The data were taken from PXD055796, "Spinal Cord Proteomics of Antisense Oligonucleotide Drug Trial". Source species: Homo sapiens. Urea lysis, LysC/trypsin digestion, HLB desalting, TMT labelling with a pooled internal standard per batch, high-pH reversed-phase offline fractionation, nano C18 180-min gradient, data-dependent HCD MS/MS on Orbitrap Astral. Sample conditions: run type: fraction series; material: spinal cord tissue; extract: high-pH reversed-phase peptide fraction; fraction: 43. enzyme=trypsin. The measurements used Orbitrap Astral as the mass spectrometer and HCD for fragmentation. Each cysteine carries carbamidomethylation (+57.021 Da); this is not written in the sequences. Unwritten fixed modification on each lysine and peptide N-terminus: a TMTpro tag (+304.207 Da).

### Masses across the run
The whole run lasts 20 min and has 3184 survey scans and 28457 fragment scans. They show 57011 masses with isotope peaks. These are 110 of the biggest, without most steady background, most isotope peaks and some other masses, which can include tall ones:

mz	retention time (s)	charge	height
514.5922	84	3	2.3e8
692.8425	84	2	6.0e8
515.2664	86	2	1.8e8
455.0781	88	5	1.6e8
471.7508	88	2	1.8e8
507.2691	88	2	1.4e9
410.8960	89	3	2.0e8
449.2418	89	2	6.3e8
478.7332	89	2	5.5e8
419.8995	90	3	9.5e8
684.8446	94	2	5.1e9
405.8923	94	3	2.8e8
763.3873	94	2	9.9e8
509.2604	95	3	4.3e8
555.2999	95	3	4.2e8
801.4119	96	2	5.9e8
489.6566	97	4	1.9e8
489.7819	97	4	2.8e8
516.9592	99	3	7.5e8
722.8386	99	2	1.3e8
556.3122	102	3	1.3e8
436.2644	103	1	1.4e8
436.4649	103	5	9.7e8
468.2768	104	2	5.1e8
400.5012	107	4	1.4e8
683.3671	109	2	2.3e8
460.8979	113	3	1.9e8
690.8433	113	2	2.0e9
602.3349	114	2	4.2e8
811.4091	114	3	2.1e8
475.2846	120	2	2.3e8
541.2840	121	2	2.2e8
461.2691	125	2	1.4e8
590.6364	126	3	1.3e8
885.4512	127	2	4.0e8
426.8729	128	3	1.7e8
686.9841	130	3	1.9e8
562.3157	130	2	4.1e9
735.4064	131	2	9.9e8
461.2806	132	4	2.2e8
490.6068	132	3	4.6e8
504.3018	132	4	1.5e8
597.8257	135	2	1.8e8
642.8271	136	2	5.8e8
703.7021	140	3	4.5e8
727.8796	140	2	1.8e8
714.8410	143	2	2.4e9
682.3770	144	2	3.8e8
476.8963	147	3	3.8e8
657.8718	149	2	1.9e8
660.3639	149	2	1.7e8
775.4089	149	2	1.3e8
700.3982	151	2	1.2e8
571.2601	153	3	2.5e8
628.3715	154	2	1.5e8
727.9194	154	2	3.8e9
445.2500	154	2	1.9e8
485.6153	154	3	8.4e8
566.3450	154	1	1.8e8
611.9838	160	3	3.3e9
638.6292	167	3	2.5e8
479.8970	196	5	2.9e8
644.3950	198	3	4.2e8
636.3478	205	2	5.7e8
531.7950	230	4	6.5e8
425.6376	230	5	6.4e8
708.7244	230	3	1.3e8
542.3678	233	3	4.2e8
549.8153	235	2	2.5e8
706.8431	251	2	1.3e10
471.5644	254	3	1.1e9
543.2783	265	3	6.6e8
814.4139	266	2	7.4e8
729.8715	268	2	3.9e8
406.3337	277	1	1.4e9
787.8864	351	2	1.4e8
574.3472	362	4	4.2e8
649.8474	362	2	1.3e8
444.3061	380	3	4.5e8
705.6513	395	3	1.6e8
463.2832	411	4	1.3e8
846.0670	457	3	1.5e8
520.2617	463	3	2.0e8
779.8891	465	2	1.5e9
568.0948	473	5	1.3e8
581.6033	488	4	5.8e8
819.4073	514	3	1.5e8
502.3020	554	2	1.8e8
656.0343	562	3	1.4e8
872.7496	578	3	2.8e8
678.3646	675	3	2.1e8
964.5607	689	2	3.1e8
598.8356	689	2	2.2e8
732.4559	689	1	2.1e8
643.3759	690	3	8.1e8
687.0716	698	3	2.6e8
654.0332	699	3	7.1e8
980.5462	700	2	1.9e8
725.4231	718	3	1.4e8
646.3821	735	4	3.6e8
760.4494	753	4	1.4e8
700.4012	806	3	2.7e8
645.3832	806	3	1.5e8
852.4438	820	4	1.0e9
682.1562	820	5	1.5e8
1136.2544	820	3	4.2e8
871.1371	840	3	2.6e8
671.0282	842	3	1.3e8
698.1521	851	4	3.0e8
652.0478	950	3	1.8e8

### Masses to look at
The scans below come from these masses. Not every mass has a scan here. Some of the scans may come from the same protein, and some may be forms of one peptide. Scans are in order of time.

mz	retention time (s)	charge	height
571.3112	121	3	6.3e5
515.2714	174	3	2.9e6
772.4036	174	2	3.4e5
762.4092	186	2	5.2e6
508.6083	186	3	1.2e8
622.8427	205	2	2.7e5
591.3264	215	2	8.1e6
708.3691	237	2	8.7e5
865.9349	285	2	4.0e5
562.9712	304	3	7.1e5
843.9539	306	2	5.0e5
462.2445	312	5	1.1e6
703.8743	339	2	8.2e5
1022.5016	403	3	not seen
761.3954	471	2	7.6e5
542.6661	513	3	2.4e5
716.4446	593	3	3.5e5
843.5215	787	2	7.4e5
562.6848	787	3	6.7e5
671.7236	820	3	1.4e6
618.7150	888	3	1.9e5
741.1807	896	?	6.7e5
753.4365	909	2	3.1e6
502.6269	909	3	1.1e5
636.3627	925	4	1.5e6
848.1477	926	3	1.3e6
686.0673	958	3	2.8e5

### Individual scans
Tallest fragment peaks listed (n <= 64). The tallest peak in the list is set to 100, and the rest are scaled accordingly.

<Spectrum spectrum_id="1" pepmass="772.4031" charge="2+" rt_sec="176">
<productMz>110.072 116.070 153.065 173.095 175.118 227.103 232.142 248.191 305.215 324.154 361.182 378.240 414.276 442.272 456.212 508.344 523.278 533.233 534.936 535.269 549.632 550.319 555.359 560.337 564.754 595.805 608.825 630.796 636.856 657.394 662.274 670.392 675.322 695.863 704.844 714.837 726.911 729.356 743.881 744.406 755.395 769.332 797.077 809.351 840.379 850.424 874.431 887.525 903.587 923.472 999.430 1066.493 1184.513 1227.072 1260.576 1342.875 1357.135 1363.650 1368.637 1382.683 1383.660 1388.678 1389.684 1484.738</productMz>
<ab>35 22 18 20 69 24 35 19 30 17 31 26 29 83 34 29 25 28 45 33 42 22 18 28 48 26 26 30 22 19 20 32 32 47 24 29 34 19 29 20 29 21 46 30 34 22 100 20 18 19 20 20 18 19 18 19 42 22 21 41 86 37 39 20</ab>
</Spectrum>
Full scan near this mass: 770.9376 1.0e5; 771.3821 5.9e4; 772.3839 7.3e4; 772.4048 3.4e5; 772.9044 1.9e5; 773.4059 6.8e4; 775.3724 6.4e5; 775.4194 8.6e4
Peak assignments: 175.118 = y1, 232.142 = y2, 361.182 = y3, 533.233 = y5, 662.274 = y6, 874.431 = y8, 442.272 = b1, 555.359 = b2, 670.392 = b3, 414.276 = a1, 110.072 = imm. H, 305.215 = cleaved tag
Plausible peptides: {"HIDLVEGDEGR": "99%"}
Source protein: Hexokinase-1 (HK1, P19367)

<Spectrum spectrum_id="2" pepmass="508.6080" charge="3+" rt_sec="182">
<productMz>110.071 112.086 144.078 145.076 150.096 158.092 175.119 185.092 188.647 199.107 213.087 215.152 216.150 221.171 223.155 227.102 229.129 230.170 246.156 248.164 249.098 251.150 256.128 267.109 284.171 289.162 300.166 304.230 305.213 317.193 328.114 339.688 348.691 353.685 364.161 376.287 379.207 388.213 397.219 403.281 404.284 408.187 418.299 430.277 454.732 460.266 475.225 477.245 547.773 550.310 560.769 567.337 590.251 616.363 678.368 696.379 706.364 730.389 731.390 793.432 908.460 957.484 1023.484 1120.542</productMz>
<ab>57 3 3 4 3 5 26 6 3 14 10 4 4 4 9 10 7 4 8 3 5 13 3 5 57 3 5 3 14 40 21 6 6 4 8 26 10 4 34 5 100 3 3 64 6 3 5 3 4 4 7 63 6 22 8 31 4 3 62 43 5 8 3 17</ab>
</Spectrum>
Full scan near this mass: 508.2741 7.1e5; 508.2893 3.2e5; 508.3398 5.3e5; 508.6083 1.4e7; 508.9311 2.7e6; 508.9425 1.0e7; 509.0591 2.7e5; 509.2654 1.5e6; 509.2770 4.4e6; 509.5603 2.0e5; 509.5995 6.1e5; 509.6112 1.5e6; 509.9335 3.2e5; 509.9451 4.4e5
Peak assignments: 175.119 = y1, 246.156 = y2, 317.193 = y3, 430.277 = y4, 567.337 = y5, 284.171 = y5++, 696.379 = y6, 348.691 = y6++, 793.432 = y7, 397.219 = y7++, 908.460 = y8, 454.732 = y8++, 1023.484 = y9, 1120.542 = y10, 560.769 = y10++, 404.284 = b1, 616.363 = b3, 731.390 = b4, 957.484 = b6, 547.773 = b7++, 158.092 = y1-NH3, 229.129 = y2-NH3, 300.166 = y3-NH3, 550.310 = y5-NH3, 678.368 = y6-H2O, 339.688 = y6-H2O++, 388.213 = y7-H2O++, 376.287 = a1, 185.092 = int. PD-CO, 199.107 = int. PE-CO, 213.087 = int. PD, 223.155 = int. HL-CO, 227.102 = int. PE, 249.098 = int. EH-H2O, 251.150 = int. HL, 267.109 = int. EH, 328.114 = int. PDD, 364.161 = int. PEH, 477.245 = int. PEHL, 110.071 = imm. H, 112.086 = imm. R-NH3, 305.213 = cleaved tag
Plausible peptides: {"VPDDPEHLAAR": "99%"}
Source protein: Lambda-crystallin homolog (CRYL1, Q9Y2S2)

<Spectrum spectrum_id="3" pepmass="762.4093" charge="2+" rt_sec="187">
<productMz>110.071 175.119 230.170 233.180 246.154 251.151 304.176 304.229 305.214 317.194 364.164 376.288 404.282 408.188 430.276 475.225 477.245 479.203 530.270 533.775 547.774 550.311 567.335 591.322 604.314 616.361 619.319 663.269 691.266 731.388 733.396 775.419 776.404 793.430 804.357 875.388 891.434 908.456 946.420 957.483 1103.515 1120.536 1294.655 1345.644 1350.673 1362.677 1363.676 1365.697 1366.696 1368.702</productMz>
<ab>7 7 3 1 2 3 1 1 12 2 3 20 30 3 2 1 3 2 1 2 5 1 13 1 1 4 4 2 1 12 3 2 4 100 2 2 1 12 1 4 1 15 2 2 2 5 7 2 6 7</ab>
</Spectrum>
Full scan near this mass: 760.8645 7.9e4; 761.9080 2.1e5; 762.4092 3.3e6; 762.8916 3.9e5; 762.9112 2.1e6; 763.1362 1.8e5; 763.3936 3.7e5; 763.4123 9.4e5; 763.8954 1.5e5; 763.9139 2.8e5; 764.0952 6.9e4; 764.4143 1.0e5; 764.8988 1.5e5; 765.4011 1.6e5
Same neutral mass as scan 2, at another charge and at about the same time. Recurring here: scan 2's y1, y2, y3, y4, y5, y7, y8 and y10.
Peak assignments: 175.119 = y1, 246.154 = y2, 317.194 = y3, 430.276 = y4, 567.335 = y5, 793.430 = y7, 908.456 = y8, 1120.536 = y10, 404.282 = b1, 616.361 = b3, 731.388 = b4, 957.483 = b6, 547.774 = b7++, 604.314 = b8++, 550.311 = y5-NH3, 775.419 = y7-H2O, 776.404 = y7-NH3, 891.434 = y8-NH3, 1103.515 = y10-NH3, 376.288 = a1, 251.151 = int. HL, 364.164 = int. PEH, 477.245 = int. PEHL, 619.319 = int. PEHLAA, 691.266 = int. PDDPEH, 110.071 = imm. H, 305.214 = cleaved tag
Plausible peptides: {"VPDDPEHLAAR": "99%"}
Source protein: Lambda-crystallin homolog (CRYL1, Q9Y2S2)

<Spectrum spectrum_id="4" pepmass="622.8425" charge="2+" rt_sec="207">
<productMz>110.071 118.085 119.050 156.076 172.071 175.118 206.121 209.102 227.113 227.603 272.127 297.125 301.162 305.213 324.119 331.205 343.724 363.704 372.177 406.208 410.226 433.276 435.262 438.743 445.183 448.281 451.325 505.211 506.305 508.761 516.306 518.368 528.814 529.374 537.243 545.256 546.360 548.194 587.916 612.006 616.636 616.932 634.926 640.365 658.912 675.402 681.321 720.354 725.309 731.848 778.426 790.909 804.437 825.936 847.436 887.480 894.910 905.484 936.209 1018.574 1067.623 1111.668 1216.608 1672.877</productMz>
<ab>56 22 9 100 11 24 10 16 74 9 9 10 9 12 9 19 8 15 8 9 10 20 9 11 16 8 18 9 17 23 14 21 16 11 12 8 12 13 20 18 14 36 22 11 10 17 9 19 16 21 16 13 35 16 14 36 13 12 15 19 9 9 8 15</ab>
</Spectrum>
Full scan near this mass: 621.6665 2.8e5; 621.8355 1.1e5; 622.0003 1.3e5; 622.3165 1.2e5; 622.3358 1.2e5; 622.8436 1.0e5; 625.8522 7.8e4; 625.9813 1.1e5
Peak assignments: 156.076 = y1, 227.113 = y2, 433.276 = b1, 546.360 = b2, 675.402 = b3, 804.437 = b4, 905.484 = b5, 1018.574 = b6, 209.102 = y2-H2O, 681.321 = y6-H2O, 887.480 = b5-H2O, 518.368 = a2, 372.177 = int. IEE, 110.071 = imm. H, 305.213 = cleaved tag
Plausible peptides: {"QIEETLAH": "99%"}
Source protein: Hexokinase-1 (HK1, P19367)

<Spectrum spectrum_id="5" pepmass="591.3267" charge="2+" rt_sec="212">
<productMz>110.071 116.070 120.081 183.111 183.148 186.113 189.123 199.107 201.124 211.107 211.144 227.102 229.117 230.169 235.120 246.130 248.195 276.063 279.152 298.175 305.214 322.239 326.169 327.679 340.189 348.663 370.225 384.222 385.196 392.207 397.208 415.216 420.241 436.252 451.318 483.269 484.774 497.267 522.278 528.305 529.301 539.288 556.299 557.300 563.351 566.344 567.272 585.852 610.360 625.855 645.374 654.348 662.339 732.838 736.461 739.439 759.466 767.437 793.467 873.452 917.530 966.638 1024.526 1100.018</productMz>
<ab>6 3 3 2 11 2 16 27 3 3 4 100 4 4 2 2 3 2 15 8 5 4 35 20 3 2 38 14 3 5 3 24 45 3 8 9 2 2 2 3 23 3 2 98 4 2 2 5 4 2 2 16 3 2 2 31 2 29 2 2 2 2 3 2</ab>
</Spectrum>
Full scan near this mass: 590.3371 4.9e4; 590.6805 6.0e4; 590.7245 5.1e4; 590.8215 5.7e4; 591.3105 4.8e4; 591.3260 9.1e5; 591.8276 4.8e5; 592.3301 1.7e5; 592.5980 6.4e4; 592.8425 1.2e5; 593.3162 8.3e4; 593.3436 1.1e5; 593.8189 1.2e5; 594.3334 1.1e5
Peak assignments: 189.123 = y2, 415.216 = y4, 528.305 = y5, 420.241 = b1, 557.300 = b2, 654.348 = b3, 767.437 = b4, 384.222 = b4++, 497.267 = b6++, 397.208 = y4-H2O, 539.288 = b2-H2O, 529.301 = a2, 739.439 = a4, 183.148 = int. PL-CO, 199.107 = int. PE-CO, 201.124 = int. EV-CO, 211.107 = int. EV-H2O, 211.144 = int. PL, 227.102 = int. PE, 229.117 = int. EV, 235.120 = int. HP, 326.169 = int. PEV, 110.071 = imm. H, 305.214 = cleaved tag
Plausible peptides: {"DHPLPEVA": "95%"}
Source protein: Cytochrome c oxidase subunit 4 isoform 1, mitochondrial (COX4I1, P13073)

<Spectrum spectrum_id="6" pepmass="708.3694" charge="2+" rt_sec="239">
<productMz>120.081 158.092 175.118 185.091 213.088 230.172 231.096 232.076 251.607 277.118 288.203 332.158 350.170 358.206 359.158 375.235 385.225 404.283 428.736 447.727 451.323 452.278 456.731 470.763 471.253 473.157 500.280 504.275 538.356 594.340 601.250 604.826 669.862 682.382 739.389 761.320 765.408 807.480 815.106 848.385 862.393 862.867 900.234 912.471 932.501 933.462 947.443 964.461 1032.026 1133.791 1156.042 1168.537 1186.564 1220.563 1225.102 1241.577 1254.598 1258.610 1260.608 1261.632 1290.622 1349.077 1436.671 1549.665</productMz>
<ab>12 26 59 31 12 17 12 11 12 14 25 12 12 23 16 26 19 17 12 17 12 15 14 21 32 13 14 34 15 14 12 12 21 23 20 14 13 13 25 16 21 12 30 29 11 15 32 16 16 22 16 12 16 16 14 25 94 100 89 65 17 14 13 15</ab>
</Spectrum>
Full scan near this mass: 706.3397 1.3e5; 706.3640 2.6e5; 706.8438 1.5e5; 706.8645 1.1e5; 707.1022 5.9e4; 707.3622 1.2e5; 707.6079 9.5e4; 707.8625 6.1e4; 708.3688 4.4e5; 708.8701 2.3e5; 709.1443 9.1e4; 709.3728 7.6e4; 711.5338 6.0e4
Peak assignments: 175.118 = y1, 288.203 = y2, 375.235 = y3, 504.275 = y4, 964.461 = y8, 452.278 = b1, 682.382 = b3, 912.471 = b5, 158.092 = y1-NH3, 358.206 = y3-NH3, 947.443 = y8-NH3, 765.408 = b4-H2O, 120.081 = imm. F
Plausible peptides: {"FETTEESLR": "99%"}
Source protein: Heterogeneous nuclear ribonucleoproteins A2/B1 (HNRNPA2B1, P22626)

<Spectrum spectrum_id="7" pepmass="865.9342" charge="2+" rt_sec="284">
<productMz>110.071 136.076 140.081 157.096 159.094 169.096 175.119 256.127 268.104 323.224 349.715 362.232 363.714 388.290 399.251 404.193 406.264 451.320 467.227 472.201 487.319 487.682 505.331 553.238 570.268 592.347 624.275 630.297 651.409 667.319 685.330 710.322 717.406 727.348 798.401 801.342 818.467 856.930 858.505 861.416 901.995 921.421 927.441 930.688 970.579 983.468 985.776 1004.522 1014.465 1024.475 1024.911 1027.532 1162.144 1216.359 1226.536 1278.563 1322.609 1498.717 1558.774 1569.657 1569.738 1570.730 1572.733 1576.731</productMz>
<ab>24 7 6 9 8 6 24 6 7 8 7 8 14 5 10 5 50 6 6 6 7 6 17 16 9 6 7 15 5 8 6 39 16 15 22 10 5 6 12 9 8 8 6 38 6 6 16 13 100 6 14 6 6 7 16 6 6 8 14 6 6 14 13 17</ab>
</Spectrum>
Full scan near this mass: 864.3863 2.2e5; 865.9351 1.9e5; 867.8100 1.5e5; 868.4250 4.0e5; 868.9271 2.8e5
Peak assignments: 175.119 = y1, 630.297 = y5, 727.348 = y6, 798.401 = y7, 927.441 = y8, 1014.465 = y9, 1226.536 = y11, 406.264 = b1, 505.331 = b2, 717.406 = b4, 1004.522 = b7, 710.322 = y6-NH3, 487.319 = b2-H2O, 856.930 = precursor-H2O++, 169.096 = int. AP, 553.238 = int. PPGWD, 159.094 = imm. W
Plausible peptides: {"TVPDSEAPPGWDR": "99%"}
Source protein: Protein transport protein Sec16A (SEC16A, O15027)

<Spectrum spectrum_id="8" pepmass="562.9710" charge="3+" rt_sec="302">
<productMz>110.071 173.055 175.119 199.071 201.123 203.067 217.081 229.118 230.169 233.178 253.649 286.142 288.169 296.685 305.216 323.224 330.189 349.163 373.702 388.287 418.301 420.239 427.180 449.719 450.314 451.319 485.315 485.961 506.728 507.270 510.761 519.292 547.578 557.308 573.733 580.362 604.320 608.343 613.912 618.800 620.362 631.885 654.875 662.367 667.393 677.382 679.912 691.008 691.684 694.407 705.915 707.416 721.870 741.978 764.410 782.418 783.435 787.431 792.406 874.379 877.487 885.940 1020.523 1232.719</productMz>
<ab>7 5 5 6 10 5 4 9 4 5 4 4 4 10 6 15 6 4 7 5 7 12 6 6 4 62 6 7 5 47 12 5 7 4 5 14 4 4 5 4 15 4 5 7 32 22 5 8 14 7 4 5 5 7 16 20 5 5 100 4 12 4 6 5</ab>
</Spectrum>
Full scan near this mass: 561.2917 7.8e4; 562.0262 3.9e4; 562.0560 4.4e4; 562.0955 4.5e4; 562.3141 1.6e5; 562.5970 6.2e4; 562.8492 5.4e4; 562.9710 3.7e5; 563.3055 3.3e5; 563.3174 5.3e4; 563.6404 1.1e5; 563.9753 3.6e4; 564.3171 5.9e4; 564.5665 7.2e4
Peak assignments: 451.319 = y1, 580.362 = y2, 667.393 = y3, 782.418 = y4, 420.239 = b1, 507.270 = b2, 620.362 = b3, 677.382 = b4, 792.406 = b5, 1020.523 = b7, 764.410 = y4-H2O, 877.487 = y5-H2O, 557.308 = precursor-NH3+++, 173.055 = int. GD, 199.071 = int. SE-H2O, 201.123 = int. SL, 203.067 = int. DS, 217.081 = int. SE, 229.118 = int. DI, 286.142 = int. LGD, 305.216 = cleaved tag
Plausible peptides: {"DSLGDIDSEK": "99%"}
Source protein: Triacylglycerol hydrolase DDHD2 (DDHD2, O94830)

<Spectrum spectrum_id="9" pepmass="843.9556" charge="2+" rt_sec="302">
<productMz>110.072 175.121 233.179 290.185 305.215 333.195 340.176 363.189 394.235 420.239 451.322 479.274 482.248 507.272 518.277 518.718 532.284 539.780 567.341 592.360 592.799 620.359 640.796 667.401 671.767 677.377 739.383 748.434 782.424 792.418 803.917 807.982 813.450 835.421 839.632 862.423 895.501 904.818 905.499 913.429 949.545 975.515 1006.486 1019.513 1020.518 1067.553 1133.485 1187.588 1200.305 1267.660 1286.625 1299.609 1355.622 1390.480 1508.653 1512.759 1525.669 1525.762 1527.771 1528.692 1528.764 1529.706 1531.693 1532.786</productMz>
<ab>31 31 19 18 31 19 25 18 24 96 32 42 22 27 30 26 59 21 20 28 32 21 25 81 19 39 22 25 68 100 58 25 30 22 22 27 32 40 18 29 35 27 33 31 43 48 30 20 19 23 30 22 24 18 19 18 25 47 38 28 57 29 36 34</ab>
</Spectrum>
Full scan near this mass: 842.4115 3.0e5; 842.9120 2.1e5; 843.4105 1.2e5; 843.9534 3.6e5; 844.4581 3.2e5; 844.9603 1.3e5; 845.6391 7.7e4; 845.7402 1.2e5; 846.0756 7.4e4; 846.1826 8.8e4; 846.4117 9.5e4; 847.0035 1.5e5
Same neutral mass as scan 8, in a different charge state and at about the same time. Recurring here: scan 8's b2, b3, b4, b5, b7, y1, y3 and y4.
Peak assignments: 451.322 = y1, 667.401 = y3, 782.424 = y4, 895.501 = y5, 1067.553 = y7, 1267.660 = y9, 420.239 = b1, 507.272 = b2, 620.359 = b3, 677.377 = b4, 792.418 = b5, 905.499 = b6, 1020.518 = b7, 479.274 = a2, 592.360 = a3, 305.215 = cleaved tag
Plausible peptides: {"DSLGDIDSEK": "99%"}
Source protein: Triacylglycerol hydrolase DDHD2 (DDHD2, O94830)

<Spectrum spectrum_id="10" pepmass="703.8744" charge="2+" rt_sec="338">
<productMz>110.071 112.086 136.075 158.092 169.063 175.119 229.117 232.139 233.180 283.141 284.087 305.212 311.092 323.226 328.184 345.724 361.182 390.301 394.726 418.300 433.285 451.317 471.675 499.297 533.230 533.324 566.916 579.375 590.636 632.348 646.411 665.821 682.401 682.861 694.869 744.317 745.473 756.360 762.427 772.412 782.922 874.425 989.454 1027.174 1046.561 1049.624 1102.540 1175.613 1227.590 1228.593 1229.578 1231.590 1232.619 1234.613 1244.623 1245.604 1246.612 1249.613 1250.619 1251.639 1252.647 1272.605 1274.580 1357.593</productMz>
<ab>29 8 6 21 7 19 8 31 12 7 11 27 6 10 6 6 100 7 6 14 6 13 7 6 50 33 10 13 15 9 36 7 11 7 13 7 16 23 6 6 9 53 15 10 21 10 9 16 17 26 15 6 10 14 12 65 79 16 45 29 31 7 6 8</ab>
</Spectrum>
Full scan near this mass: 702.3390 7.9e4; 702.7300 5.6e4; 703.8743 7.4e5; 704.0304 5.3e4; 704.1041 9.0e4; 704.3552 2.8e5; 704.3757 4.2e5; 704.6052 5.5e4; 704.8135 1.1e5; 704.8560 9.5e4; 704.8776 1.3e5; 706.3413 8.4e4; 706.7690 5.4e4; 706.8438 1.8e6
Against scan 1, the neutral mass is about 137.06 Da lighter. The peaks in common include that scan's y1, y2, y3, y5 and y8. Moved by the same mass: that scan's b2 to 418.300 (b1 here), b3 to 533.324 (b2 here).
Peak assignments: 175.119 = y1, 232.139 = y2, 361.182 = y3, 533.230 = y5, 874.425 = y8, 989.454 = y9, 418.300 = b1, 533.324 = b2, 646.411 = b3, 745.473 = b4, 1046.561 = b7, 1175.613 = b8, 1232.619 = b9, 158.092 = y1-NH3, 744.317 = y7-NH3, 390.301 = a1, 694.869 = precursor-H2O++, 328.184 = int. DLV, 112.086 = imm. R-NH3, 305.212 = cleaved tag
Plausible peptides: {"IDLVEGDEGR": "99%"}
Source protein: Hexokinase-1 (HK1, P19367) (or a close relative)

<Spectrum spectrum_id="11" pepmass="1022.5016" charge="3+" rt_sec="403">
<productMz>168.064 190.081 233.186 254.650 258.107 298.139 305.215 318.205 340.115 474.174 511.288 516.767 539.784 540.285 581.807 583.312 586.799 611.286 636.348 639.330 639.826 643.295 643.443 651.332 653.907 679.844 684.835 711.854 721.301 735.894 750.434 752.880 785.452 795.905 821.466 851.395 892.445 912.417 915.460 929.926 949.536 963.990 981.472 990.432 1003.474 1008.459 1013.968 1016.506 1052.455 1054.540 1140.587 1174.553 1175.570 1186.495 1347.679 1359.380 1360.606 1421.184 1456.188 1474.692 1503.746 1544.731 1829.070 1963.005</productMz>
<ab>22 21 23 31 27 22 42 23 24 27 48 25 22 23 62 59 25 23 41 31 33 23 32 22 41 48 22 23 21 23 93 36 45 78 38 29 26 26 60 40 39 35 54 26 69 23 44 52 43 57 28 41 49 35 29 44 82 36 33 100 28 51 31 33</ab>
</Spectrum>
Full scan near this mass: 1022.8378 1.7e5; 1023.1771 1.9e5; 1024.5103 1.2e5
Peak assignments: 1174.553 = y10, 1360.606 = y12, 1544.731 = y14, 750.434 = b5, 821.466 = b6, 949.536 = b7, 1963.005 = b18, 643.295 = y11-H2O++, 1347.679 = b11-H2O, 1503.746 = b13-H2O, 1016.506 = precursor-H2O+++, 258.107 = int. GEA, 298.139 = int. EAP, 305.215 = cleaved tag
Plausible peptides: {"LTGSSAQEEASGVALGEAPDHSYESLR": "90%"}
Source protein: Delta(3,5)-Delta(2,4)-dienoyl-CoA isomerase, mitochondrial (ECH1, Q13011)

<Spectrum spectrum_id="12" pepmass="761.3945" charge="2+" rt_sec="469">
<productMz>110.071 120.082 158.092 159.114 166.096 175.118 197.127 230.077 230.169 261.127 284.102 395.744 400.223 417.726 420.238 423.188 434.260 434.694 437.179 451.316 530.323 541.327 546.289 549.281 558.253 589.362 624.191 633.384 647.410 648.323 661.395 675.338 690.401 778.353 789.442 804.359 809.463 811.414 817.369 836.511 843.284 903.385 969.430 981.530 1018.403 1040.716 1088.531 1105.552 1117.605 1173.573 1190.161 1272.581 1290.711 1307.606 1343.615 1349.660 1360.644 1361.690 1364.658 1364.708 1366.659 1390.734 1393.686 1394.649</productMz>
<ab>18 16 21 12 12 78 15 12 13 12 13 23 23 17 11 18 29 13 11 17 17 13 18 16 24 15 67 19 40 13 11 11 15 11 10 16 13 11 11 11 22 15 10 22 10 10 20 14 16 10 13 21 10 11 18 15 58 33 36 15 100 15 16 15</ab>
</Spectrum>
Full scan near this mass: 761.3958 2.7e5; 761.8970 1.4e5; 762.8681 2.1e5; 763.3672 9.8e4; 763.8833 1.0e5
Peak assignments: 175.118 = y1, 546.289 = y4, 675.338 = y5, 1088.531 = y8, 434.260 = b1, 661.395 = b3, 1105.552 = b6, 158.092 = y1-NH3, 400.223 = y3-NH3, 633.384 = a3
Plausible peptides: {"EINWEELER": "99%"}
Source protein: Protein kinase C theta type (PRKCQ, Q04759)

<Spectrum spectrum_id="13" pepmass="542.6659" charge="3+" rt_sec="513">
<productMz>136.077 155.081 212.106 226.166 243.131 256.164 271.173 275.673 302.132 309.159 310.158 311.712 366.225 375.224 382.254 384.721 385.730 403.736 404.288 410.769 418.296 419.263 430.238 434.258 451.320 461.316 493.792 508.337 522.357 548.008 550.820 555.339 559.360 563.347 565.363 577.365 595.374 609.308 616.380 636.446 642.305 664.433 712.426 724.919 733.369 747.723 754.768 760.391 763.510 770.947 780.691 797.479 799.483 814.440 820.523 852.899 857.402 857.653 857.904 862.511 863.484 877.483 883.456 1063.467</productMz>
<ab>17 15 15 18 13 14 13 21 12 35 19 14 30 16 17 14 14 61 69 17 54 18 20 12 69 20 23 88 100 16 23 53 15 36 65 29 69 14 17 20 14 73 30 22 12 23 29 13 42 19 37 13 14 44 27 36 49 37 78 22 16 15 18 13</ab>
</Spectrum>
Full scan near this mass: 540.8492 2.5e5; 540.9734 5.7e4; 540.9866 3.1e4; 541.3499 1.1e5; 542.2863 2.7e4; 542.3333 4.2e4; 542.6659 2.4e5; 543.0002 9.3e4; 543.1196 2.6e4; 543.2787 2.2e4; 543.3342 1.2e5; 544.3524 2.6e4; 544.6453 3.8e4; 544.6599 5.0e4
Peak assignments: 451.320 = y1, 226.166 = y1++, 403.736 = y4++, 418.296 = b1, 565.363 = b2, 664.433 = b3, 820.523 = b4, 410.769 = b4++, 636.446 = a3
Plausible peptides: {"LFVREPEK": "85%"}
Source protein: Protein kinase C theta type (PRKCQ, Q04759)

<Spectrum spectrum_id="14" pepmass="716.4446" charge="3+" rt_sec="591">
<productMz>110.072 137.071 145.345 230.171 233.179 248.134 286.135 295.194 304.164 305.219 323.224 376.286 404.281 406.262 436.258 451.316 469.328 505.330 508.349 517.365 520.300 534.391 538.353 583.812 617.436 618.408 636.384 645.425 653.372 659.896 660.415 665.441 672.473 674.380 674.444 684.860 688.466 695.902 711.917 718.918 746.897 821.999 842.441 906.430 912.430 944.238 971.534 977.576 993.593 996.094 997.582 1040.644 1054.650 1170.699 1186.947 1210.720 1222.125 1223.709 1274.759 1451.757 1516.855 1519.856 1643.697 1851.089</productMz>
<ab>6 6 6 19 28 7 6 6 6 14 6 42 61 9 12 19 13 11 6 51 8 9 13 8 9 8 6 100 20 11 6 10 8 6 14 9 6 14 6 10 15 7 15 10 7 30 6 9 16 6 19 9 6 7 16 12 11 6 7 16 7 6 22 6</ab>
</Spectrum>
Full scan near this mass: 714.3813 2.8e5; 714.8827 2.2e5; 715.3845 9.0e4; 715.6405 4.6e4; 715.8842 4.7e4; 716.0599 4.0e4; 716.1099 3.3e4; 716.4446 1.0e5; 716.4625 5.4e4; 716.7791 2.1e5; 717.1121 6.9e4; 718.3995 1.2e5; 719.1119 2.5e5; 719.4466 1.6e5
Peak assignments: 451.316 = y1, 538.353 = y2, 653.372 = y3, 1210.720 = y8, 821.999 = y9++, 406.262 = b1, 505.330 = b2, 469.328 = b3++, 674.444 = b7++, 665.441 = b7-H2O++
Plausible peptides: {"TVKPLSLFDSK": "90%"}
Source protein: Rab3 GTPase-activating protein non-catalytic subunit (RAB3GAP2, Q9H2M9)

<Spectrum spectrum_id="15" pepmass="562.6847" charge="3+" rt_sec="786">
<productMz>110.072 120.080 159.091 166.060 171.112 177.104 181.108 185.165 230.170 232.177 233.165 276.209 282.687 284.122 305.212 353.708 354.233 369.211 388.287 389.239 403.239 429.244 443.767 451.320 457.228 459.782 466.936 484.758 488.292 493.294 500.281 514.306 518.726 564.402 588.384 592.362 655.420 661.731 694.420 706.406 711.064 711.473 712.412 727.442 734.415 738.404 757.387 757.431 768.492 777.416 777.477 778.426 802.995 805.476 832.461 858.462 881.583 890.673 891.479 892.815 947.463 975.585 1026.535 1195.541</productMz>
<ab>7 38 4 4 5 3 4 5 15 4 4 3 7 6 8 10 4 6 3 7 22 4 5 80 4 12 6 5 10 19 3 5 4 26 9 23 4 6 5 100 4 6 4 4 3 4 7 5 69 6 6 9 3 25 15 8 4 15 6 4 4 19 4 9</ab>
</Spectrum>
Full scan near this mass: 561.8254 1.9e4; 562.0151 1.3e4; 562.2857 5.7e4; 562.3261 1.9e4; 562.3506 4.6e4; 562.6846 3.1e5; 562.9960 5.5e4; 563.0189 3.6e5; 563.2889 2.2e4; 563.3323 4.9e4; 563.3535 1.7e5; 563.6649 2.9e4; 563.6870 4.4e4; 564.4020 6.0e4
Peak assignments: 451.320 = y1, 564.402 = y2, 711.473 = y3, 768.492 = y4, 881.583 = y5, 493.294 = b2, 592.362 = b3, 706.406 = b4, 805.476 = b5, 975.585 = b7, 777.477 = a5, 171.112 = int. LG, 120.080 = imm. F, 305.212 = cleaved tag
Plausible peptides: {"STVNVLGFLK": "99%"}
Source protein: Receptor-type tyrosine-protein phosphatase gamma (PTPRG, P23470)

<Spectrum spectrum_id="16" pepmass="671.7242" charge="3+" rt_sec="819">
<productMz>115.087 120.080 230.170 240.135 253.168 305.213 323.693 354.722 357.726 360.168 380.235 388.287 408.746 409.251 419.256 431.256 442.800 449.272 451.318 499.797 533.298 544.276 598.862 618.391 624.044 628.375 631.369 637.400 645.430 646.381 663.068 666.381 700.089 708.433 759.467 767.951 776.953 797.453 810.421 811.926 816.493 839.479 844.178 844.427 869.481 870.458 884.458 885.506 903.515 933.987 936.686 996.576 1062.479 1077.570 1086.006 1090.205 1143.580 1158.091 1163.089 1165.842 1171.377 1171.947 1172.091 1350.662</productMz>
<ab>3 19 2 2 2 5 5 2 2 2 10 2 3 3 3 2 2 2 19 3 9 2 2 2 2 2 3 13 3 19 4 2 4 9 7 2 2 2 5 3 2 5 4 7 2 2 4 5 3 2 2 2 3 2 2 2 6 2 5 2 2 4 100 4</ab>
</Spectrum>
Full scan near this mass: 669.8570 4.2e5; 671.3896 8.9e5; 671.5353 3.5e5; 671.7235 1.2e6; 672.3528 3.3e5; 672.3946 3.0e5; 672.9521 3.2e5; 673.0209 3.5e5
Peak assignments: 451.318 = y1, 637.400 = y2, 708.433 = y3, 354.722 = y3++, 839.479 = y4, 419.256 = b1, 533.298 = b2, 646.381 = b3, 759.467 = b4, 816.493 = b5, 903.515 = b6, 628.375 = b3-H2O, 885.506 = b6-H2O, 618.391 = a3, 305.213 = cleaved tag
Plausible peptides: {"NNLLGSLRMAWK with an M+2 precursor": "90%"}
Source protein: Triacylglycerol hydrolase DDHD2 (DDHD2, O94830)

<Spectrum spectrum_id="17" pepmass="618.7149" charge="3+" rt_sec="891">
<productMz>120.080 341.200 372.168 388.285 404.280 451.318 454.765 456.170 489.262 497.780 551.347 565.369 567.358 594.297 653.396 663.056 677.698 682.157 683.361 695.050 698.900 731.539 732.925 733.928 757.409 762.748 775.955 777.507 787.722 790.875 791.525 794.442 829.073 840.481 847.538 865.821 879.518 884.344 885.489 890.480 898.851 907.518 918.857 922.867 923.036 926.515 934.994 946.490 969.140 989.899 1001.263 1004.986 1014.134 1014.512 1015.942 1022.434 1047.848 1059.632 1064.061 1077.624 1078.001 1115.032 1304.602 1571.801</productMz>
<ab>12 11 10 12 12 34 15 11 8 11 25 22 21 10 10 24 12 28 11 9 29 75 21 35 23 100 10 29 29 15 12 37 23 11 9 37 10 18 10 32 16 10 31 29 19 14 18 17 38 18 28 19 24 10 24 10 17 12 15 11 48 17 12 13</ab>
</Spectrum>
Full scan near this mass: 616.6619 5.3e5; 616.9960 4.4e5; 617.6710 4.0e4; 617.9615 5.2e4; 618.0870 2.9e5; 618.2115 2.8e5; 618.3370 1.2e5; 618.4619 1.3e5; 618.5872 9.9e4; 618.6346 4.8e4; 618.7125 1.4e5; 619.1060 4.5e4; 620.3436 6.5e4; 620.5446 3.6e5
Peak assignments: 451.318 = y1, 565.369 = y2, 777.507 = y4, 404.280 = b1, 551.347 = b2, 794.442 = b4, 907.518 = b5, 1077.624 = b7, 890.480 = b5-NH3, 1059.632 = b7-H2O, 879.518 = a5, 120.080 = imm. F
Plausible peptides: {"VFENIVAVLNK": "99%"}
Source protein: TNF receptor-associated factor 1 (TRAF1, Q13077)

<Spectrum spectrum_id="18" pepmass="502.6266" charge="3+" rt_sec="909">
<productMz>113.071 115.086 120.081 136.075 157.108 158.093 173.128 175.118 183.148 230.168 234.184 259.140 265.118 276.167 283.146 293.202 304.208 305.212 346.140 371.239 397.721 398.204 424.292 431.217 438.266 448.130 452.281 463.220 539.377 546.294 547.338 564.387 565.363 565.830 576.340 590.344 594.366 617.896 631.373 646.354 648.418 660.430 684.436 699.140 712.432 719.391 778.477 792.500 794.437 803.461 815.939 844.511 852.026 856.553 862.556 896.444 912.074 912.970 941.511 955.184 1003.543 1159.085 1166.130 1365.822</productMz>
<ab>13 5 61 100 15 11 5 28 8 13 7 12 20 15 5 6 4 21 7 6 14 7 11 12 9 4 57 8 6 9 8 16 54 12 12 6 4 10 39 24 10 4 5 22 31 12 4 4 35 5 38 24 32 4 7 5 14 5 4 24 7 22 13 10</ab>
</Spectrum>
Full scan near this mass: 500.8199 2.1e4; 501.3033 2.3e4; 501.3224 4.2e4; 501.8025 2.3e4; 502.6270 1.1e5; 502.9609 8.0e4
Peak assignments: 175.118 = y1, 276.167 = y2, 631.373 = y5, 794.437 = y6, 397.721 = y6++, 941.511 = y7, 452.281 = b1, 565.363 = b2, 712.432 = b3, 157.108 = y1-H2O, 158.093 = y1-NH3, 259.140 = y2-NH3, 371.239 = y3-H2O, 684.436 = a3, 120.081 = imm. F, 136.075 = imm. Y, 305.212 = cleaved tag
Plausible peptides: {"FIFYELLTR": "99%"}
Source protein: Dual specificity calcium/calmodulin-dependent 3',5'-cyclic nucleotide phosphodiesterase 1C (PDE1C, Q14123)

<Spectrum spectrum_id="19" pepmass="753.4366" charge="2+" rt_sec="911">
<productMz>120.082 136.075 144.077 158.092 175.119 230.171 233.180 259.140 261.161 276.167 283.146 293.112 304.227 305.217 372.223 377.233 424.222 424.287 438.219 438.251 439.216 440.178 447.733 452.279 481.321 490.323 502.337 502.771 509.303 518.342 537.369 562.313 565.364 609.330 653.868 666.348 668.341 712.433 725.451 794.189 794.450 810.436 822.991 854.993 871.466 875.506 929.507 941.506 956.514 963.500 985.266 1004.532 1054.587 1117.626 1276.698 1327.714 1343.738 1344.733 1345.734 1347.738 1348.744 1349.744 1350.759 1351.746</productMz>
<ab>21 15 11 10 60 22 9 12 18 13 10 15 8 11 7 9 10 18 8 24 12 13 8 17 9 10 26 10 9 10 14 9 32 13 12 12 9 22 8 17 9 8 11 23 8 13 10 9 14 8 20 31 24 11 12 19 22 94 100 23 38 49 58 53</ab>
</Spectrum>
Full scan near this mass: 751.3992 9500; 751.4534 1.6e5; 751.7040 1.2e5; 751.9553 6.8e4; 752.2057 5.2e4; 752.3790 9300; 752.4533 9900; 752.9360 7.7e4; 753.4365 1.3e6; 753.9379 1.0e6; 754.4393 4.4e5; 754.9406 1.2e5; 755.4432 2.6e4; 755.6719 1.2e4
Same neutral mass as scan 18, in a different charge state and at about the same time. The peaks in common include that scan's b1, b2, b3, y1, y2, y6 and y7.
Peak assignments: 175.119 = y1, 276.167 = y2, 502.337 = y4, 794.450 = y6, 941.506 = y7, 1054.587 = y8, 452.279 = b1, 565.364 = b2, 712.433 = b3, 875.506 = b4, 1004.532 = b5, 1117.626 = b6, 158.092 = y1-NH3, 259.140 = y2-NH3, 372.223 = y3-NH3, 424.287 = a1, 537.369 = a2, 424.222 = int. IFY, 440.178 = int. FYE, 120.082 = imm. F, 136.075 = imm. Y
Plausible peptides: {"FIFYELLTR": "99%"}
Source protein: Dual specificity calcium/calmodulin-dependent 3',5'-cyclic nucleotide phosphodiesterase 1C (PDE1C, Q14123)

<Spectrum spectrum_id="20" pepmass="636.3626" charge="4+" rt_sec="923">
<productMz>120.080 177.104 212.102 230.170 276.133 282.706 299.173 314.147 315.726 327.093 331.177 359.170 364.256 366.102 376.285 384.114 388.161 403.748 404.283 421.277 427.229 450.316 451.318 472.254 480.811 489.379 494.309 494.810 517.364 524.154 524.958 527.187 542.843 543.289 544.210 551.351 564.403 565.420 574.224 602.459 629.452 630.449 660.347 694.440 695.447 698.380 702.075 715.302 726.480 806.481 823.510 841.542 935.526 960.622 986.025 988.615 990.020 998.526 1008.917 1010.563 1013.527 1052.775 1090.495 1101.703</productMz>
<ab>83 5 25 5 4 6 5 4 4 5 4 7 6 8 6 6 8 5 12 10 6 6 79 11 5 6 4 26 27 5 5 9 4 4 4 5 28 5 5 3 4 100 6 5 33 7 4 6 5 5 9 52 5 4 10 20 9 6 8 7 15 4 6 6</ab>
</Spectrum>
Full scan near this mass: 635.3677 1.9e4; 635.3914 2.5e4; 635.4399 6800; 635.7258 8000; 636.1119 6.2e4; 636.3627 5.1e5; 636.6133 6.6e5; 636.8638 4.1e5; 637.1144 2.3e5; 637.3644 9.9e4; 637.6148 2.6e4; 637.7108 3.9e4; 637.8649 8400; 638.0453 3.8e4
Peak assignments: 451.318 = y1, 564.403 = y2, 282.706 = y2++, 695.447 = y3, 823.510 = y4, 1013.527 = y16++, 404.283 = b1, 517.364 = b2, 630.449 = b3, 841.542 = b5, 988.615 = b6, 1101.703 = b7, 806.481 = y4-NH3, 403.748 = y4-NH3++, 1010.563 = y6-NH3, 376.285 = a1, 489.379 = a2, 602.459 = a3, 960.622 = a6, 212.102 = int. PN, 276.133 = int. FQ, 299.173 = int. LAN, 359.170 = int. PNF, 472.254 = int. LPNF, 543.289 = int. PNFLA, 120.080 = imm. F
Plausible peptides: {"VILPNFLANGGDGFQMIK": "99%"}
Source protein: 5'-nucleotidase (NT5E, P21589)

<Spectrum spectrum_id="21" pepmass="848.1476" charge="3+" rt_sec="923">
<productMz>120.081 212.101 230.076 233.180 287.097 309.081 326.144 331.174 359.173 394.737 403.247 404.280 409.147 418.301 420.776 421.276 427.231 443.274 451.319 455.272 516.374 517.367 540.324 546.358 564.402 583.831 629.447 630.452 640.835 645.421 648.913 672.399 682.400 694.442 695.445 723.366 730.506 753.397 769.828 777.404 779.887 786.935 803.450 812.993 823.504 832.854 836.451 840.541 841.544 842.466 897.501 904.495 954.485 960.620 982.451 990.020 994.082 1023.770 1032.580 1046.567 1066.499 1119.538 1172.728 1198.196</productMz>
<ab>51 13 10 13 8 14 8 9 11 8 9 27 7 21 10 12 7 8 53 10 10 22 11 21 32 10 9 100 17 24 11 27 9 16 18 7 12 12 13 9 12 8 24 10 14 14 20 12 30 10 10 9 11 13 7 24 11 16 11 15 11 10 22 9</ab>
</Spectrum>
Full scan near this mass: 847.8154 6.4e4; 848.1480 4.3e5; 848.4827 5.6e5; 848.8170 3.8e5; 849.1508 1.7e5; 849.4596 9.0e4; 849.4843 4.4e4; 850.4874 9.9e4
Same neutral mass as scan 20, at another charge and at about the same time. The peaks in common include that scan's b1, b2, b3, b5, y1, y2, y3 and y4.
Peak assignments: 451.319 = y1, 564.402 = y2, 695.445 = y3, 823.504 = y4, 404.280 = b1, 517.367 = b2, 630.452 = b3, 841.544 = b5, 1172.728 = b8, 842.466 = precursor-NH3+++, 230.076 = int. GGD, 287.097 = int. GGDG, 359.173 = int. PNF, 120.081 = imm. F
Plausible peptides: {"VILPNFLANGGDGFQMIK": "99%"}
Source protein: 5'-nucleotidase (NT5E, P21589)

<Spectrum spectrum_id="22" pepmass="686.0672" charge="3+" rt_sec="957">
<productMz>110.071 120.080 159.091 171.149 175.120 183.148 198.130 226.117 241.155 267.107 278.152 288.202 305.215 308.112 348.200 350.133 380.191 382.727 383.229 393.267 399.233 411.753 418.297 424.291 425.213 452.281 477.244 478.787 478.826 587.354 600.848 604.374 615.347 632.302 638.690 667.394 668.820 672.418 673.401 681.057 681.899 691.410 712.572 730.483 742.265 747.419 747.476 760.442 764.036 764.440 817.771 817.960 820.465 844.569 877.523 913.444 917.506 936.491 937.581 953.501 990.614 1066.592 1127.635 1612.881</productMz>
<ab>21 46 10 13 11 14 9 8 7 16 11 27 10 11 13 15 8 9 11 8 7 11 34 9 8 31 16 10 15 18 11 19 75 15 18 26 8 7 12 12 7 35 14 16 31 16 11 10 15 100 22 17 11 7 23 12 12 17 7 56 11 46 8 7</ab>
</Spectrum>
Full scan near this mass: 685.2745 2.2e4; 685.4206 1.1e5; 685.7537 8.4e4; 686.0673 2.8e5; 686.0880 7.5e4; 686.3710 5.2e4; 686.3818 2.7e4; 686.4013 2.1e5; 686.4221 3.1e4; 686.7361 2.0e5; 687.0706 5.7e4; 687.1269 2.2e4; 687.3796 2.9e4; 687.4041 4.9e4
Peak assignments: 175.120 = y1, 288.202 = y2, 667.394 = y5, 764.440 = y6, 382.727 = y6++, 877.523 = y7, 990.614 = y8, 418.297 = b1, 604.374 = b2, 691.410 = b3, 953.501 = b5, 1066.592 = b6, 820.465 = b11++, 399.233 = y3-H2O, 747.419 = y6-NH3, 600.848 = y10-H2O++, 673.401 = b3-H2O, 267.107 = int. HE, 348.200 = int. PLH, 350.133 = int. SFD, 380.191 = int. LHE, 477.244 = int. PLHE, 110.071 = imm. H, 120.080 = imm. F, 159.091 = imm. W, 305.215 = cleaved tag
Plausible peptides: {"IWSFDLLLPLHELR": "99%"}
Source protein: Apoptotic protease-activating factor 1 (APAF1, O14727)

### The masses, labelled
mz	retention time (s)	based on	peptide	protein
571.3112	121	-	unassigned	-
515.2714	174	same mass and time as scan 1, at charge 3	HIDLVEGDEGR	HK1
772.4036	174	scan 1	HIDLVEGDEGR	HK1
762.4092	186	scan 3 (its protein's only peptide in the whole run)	VPDDPEHLAAR	CRYL1 (rests on one peptide)
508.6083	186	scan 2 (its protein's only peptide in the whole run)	VPDDPEHLAAR	CRYL1 (rests on one peptide)
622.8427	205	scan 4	QIEETLAH	HK1
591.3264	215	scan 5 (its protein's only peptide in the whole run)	DHPLPEVA	COX4I1 (rests on one peptide)
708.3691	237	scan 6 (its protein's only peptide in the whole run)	FETTEESLR	HNRNPA2B1 (rests on one peptide)
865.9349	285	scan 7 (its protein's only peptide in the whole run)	TVPDSEAPPGWDR	SEC16A (rests on one peptide)
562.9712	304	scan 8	DSLGDIDSEK	DDHD2
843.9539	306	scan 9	DSLGDIDSEK	DDHD2
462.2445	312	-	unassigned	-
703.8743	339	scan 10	IDLVEGDEGR	HK1 (or a close relative)
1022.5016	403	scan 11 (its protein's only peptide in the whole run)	LTGSSAQEEASGVALGEAPDHSYESLR	ECH1 (rests on one peptide)
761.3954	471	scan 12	EINWEELER	PRKCQ
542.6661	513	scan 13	LFVREPEK	PRKCQ
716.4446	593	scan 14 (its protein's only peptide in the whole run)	TVKPLSLFDSK	RAB3GAP2 (rests on one peptide)
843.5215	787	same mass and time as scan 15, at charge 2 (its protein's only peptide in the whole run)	STVNVLGFLK	PTPRG (rests on one peptide)
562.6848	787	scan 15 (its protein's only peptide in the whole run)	STVNVLGFLK	PTPRG (rests on one peptide)
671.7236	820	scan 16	NNLLGSLRMAWK with an M+2 precursor	DDHD2
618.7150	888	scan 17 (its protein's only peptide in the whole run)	VFENIVAVLNK	TRAF1 (rests on one peptide)
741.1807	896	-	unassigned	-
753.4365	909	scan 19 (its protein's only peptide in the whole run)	FIFYELLTR	PDE1C (rests on one peptide)
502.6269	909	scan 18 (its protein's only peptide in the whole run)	FIFYELLTR	PDE1C (rests on one peptide)
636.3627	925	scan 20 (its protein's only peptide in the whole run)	VILPNFLANGGDGFQMIK	NT5E (rests on one peptide)
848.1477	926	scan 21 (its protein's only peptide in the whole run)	VILPNFLANGGDGFQMIK	NT5E (rests on one peptide)
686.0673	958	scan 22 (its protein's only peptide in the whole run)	IWSFDLLLPLHELR	APAF1 (rests on one peptide)

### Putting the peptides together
- Scans 1, 4 and 10: 3 peptides of Hexokinase-1 (HK1, P19367). These scans cover residues 244-254 and 469-476 of its 917 residues. 1 of the peptides could also come from a close relative.
- Scans 8, 9 and 16: 2 peptides of Triacylglycerol hydrolase DDHD2 (DDHD2, O94830). These scans cover residues 366-375 and 588-599 of its 711 residues.
- Scans 12 and 13: 2 peptides of Protein kinase C theta type (PRKCQ, Q04759). These scans cover residues 613-620 and 636-644 of its 706 residues.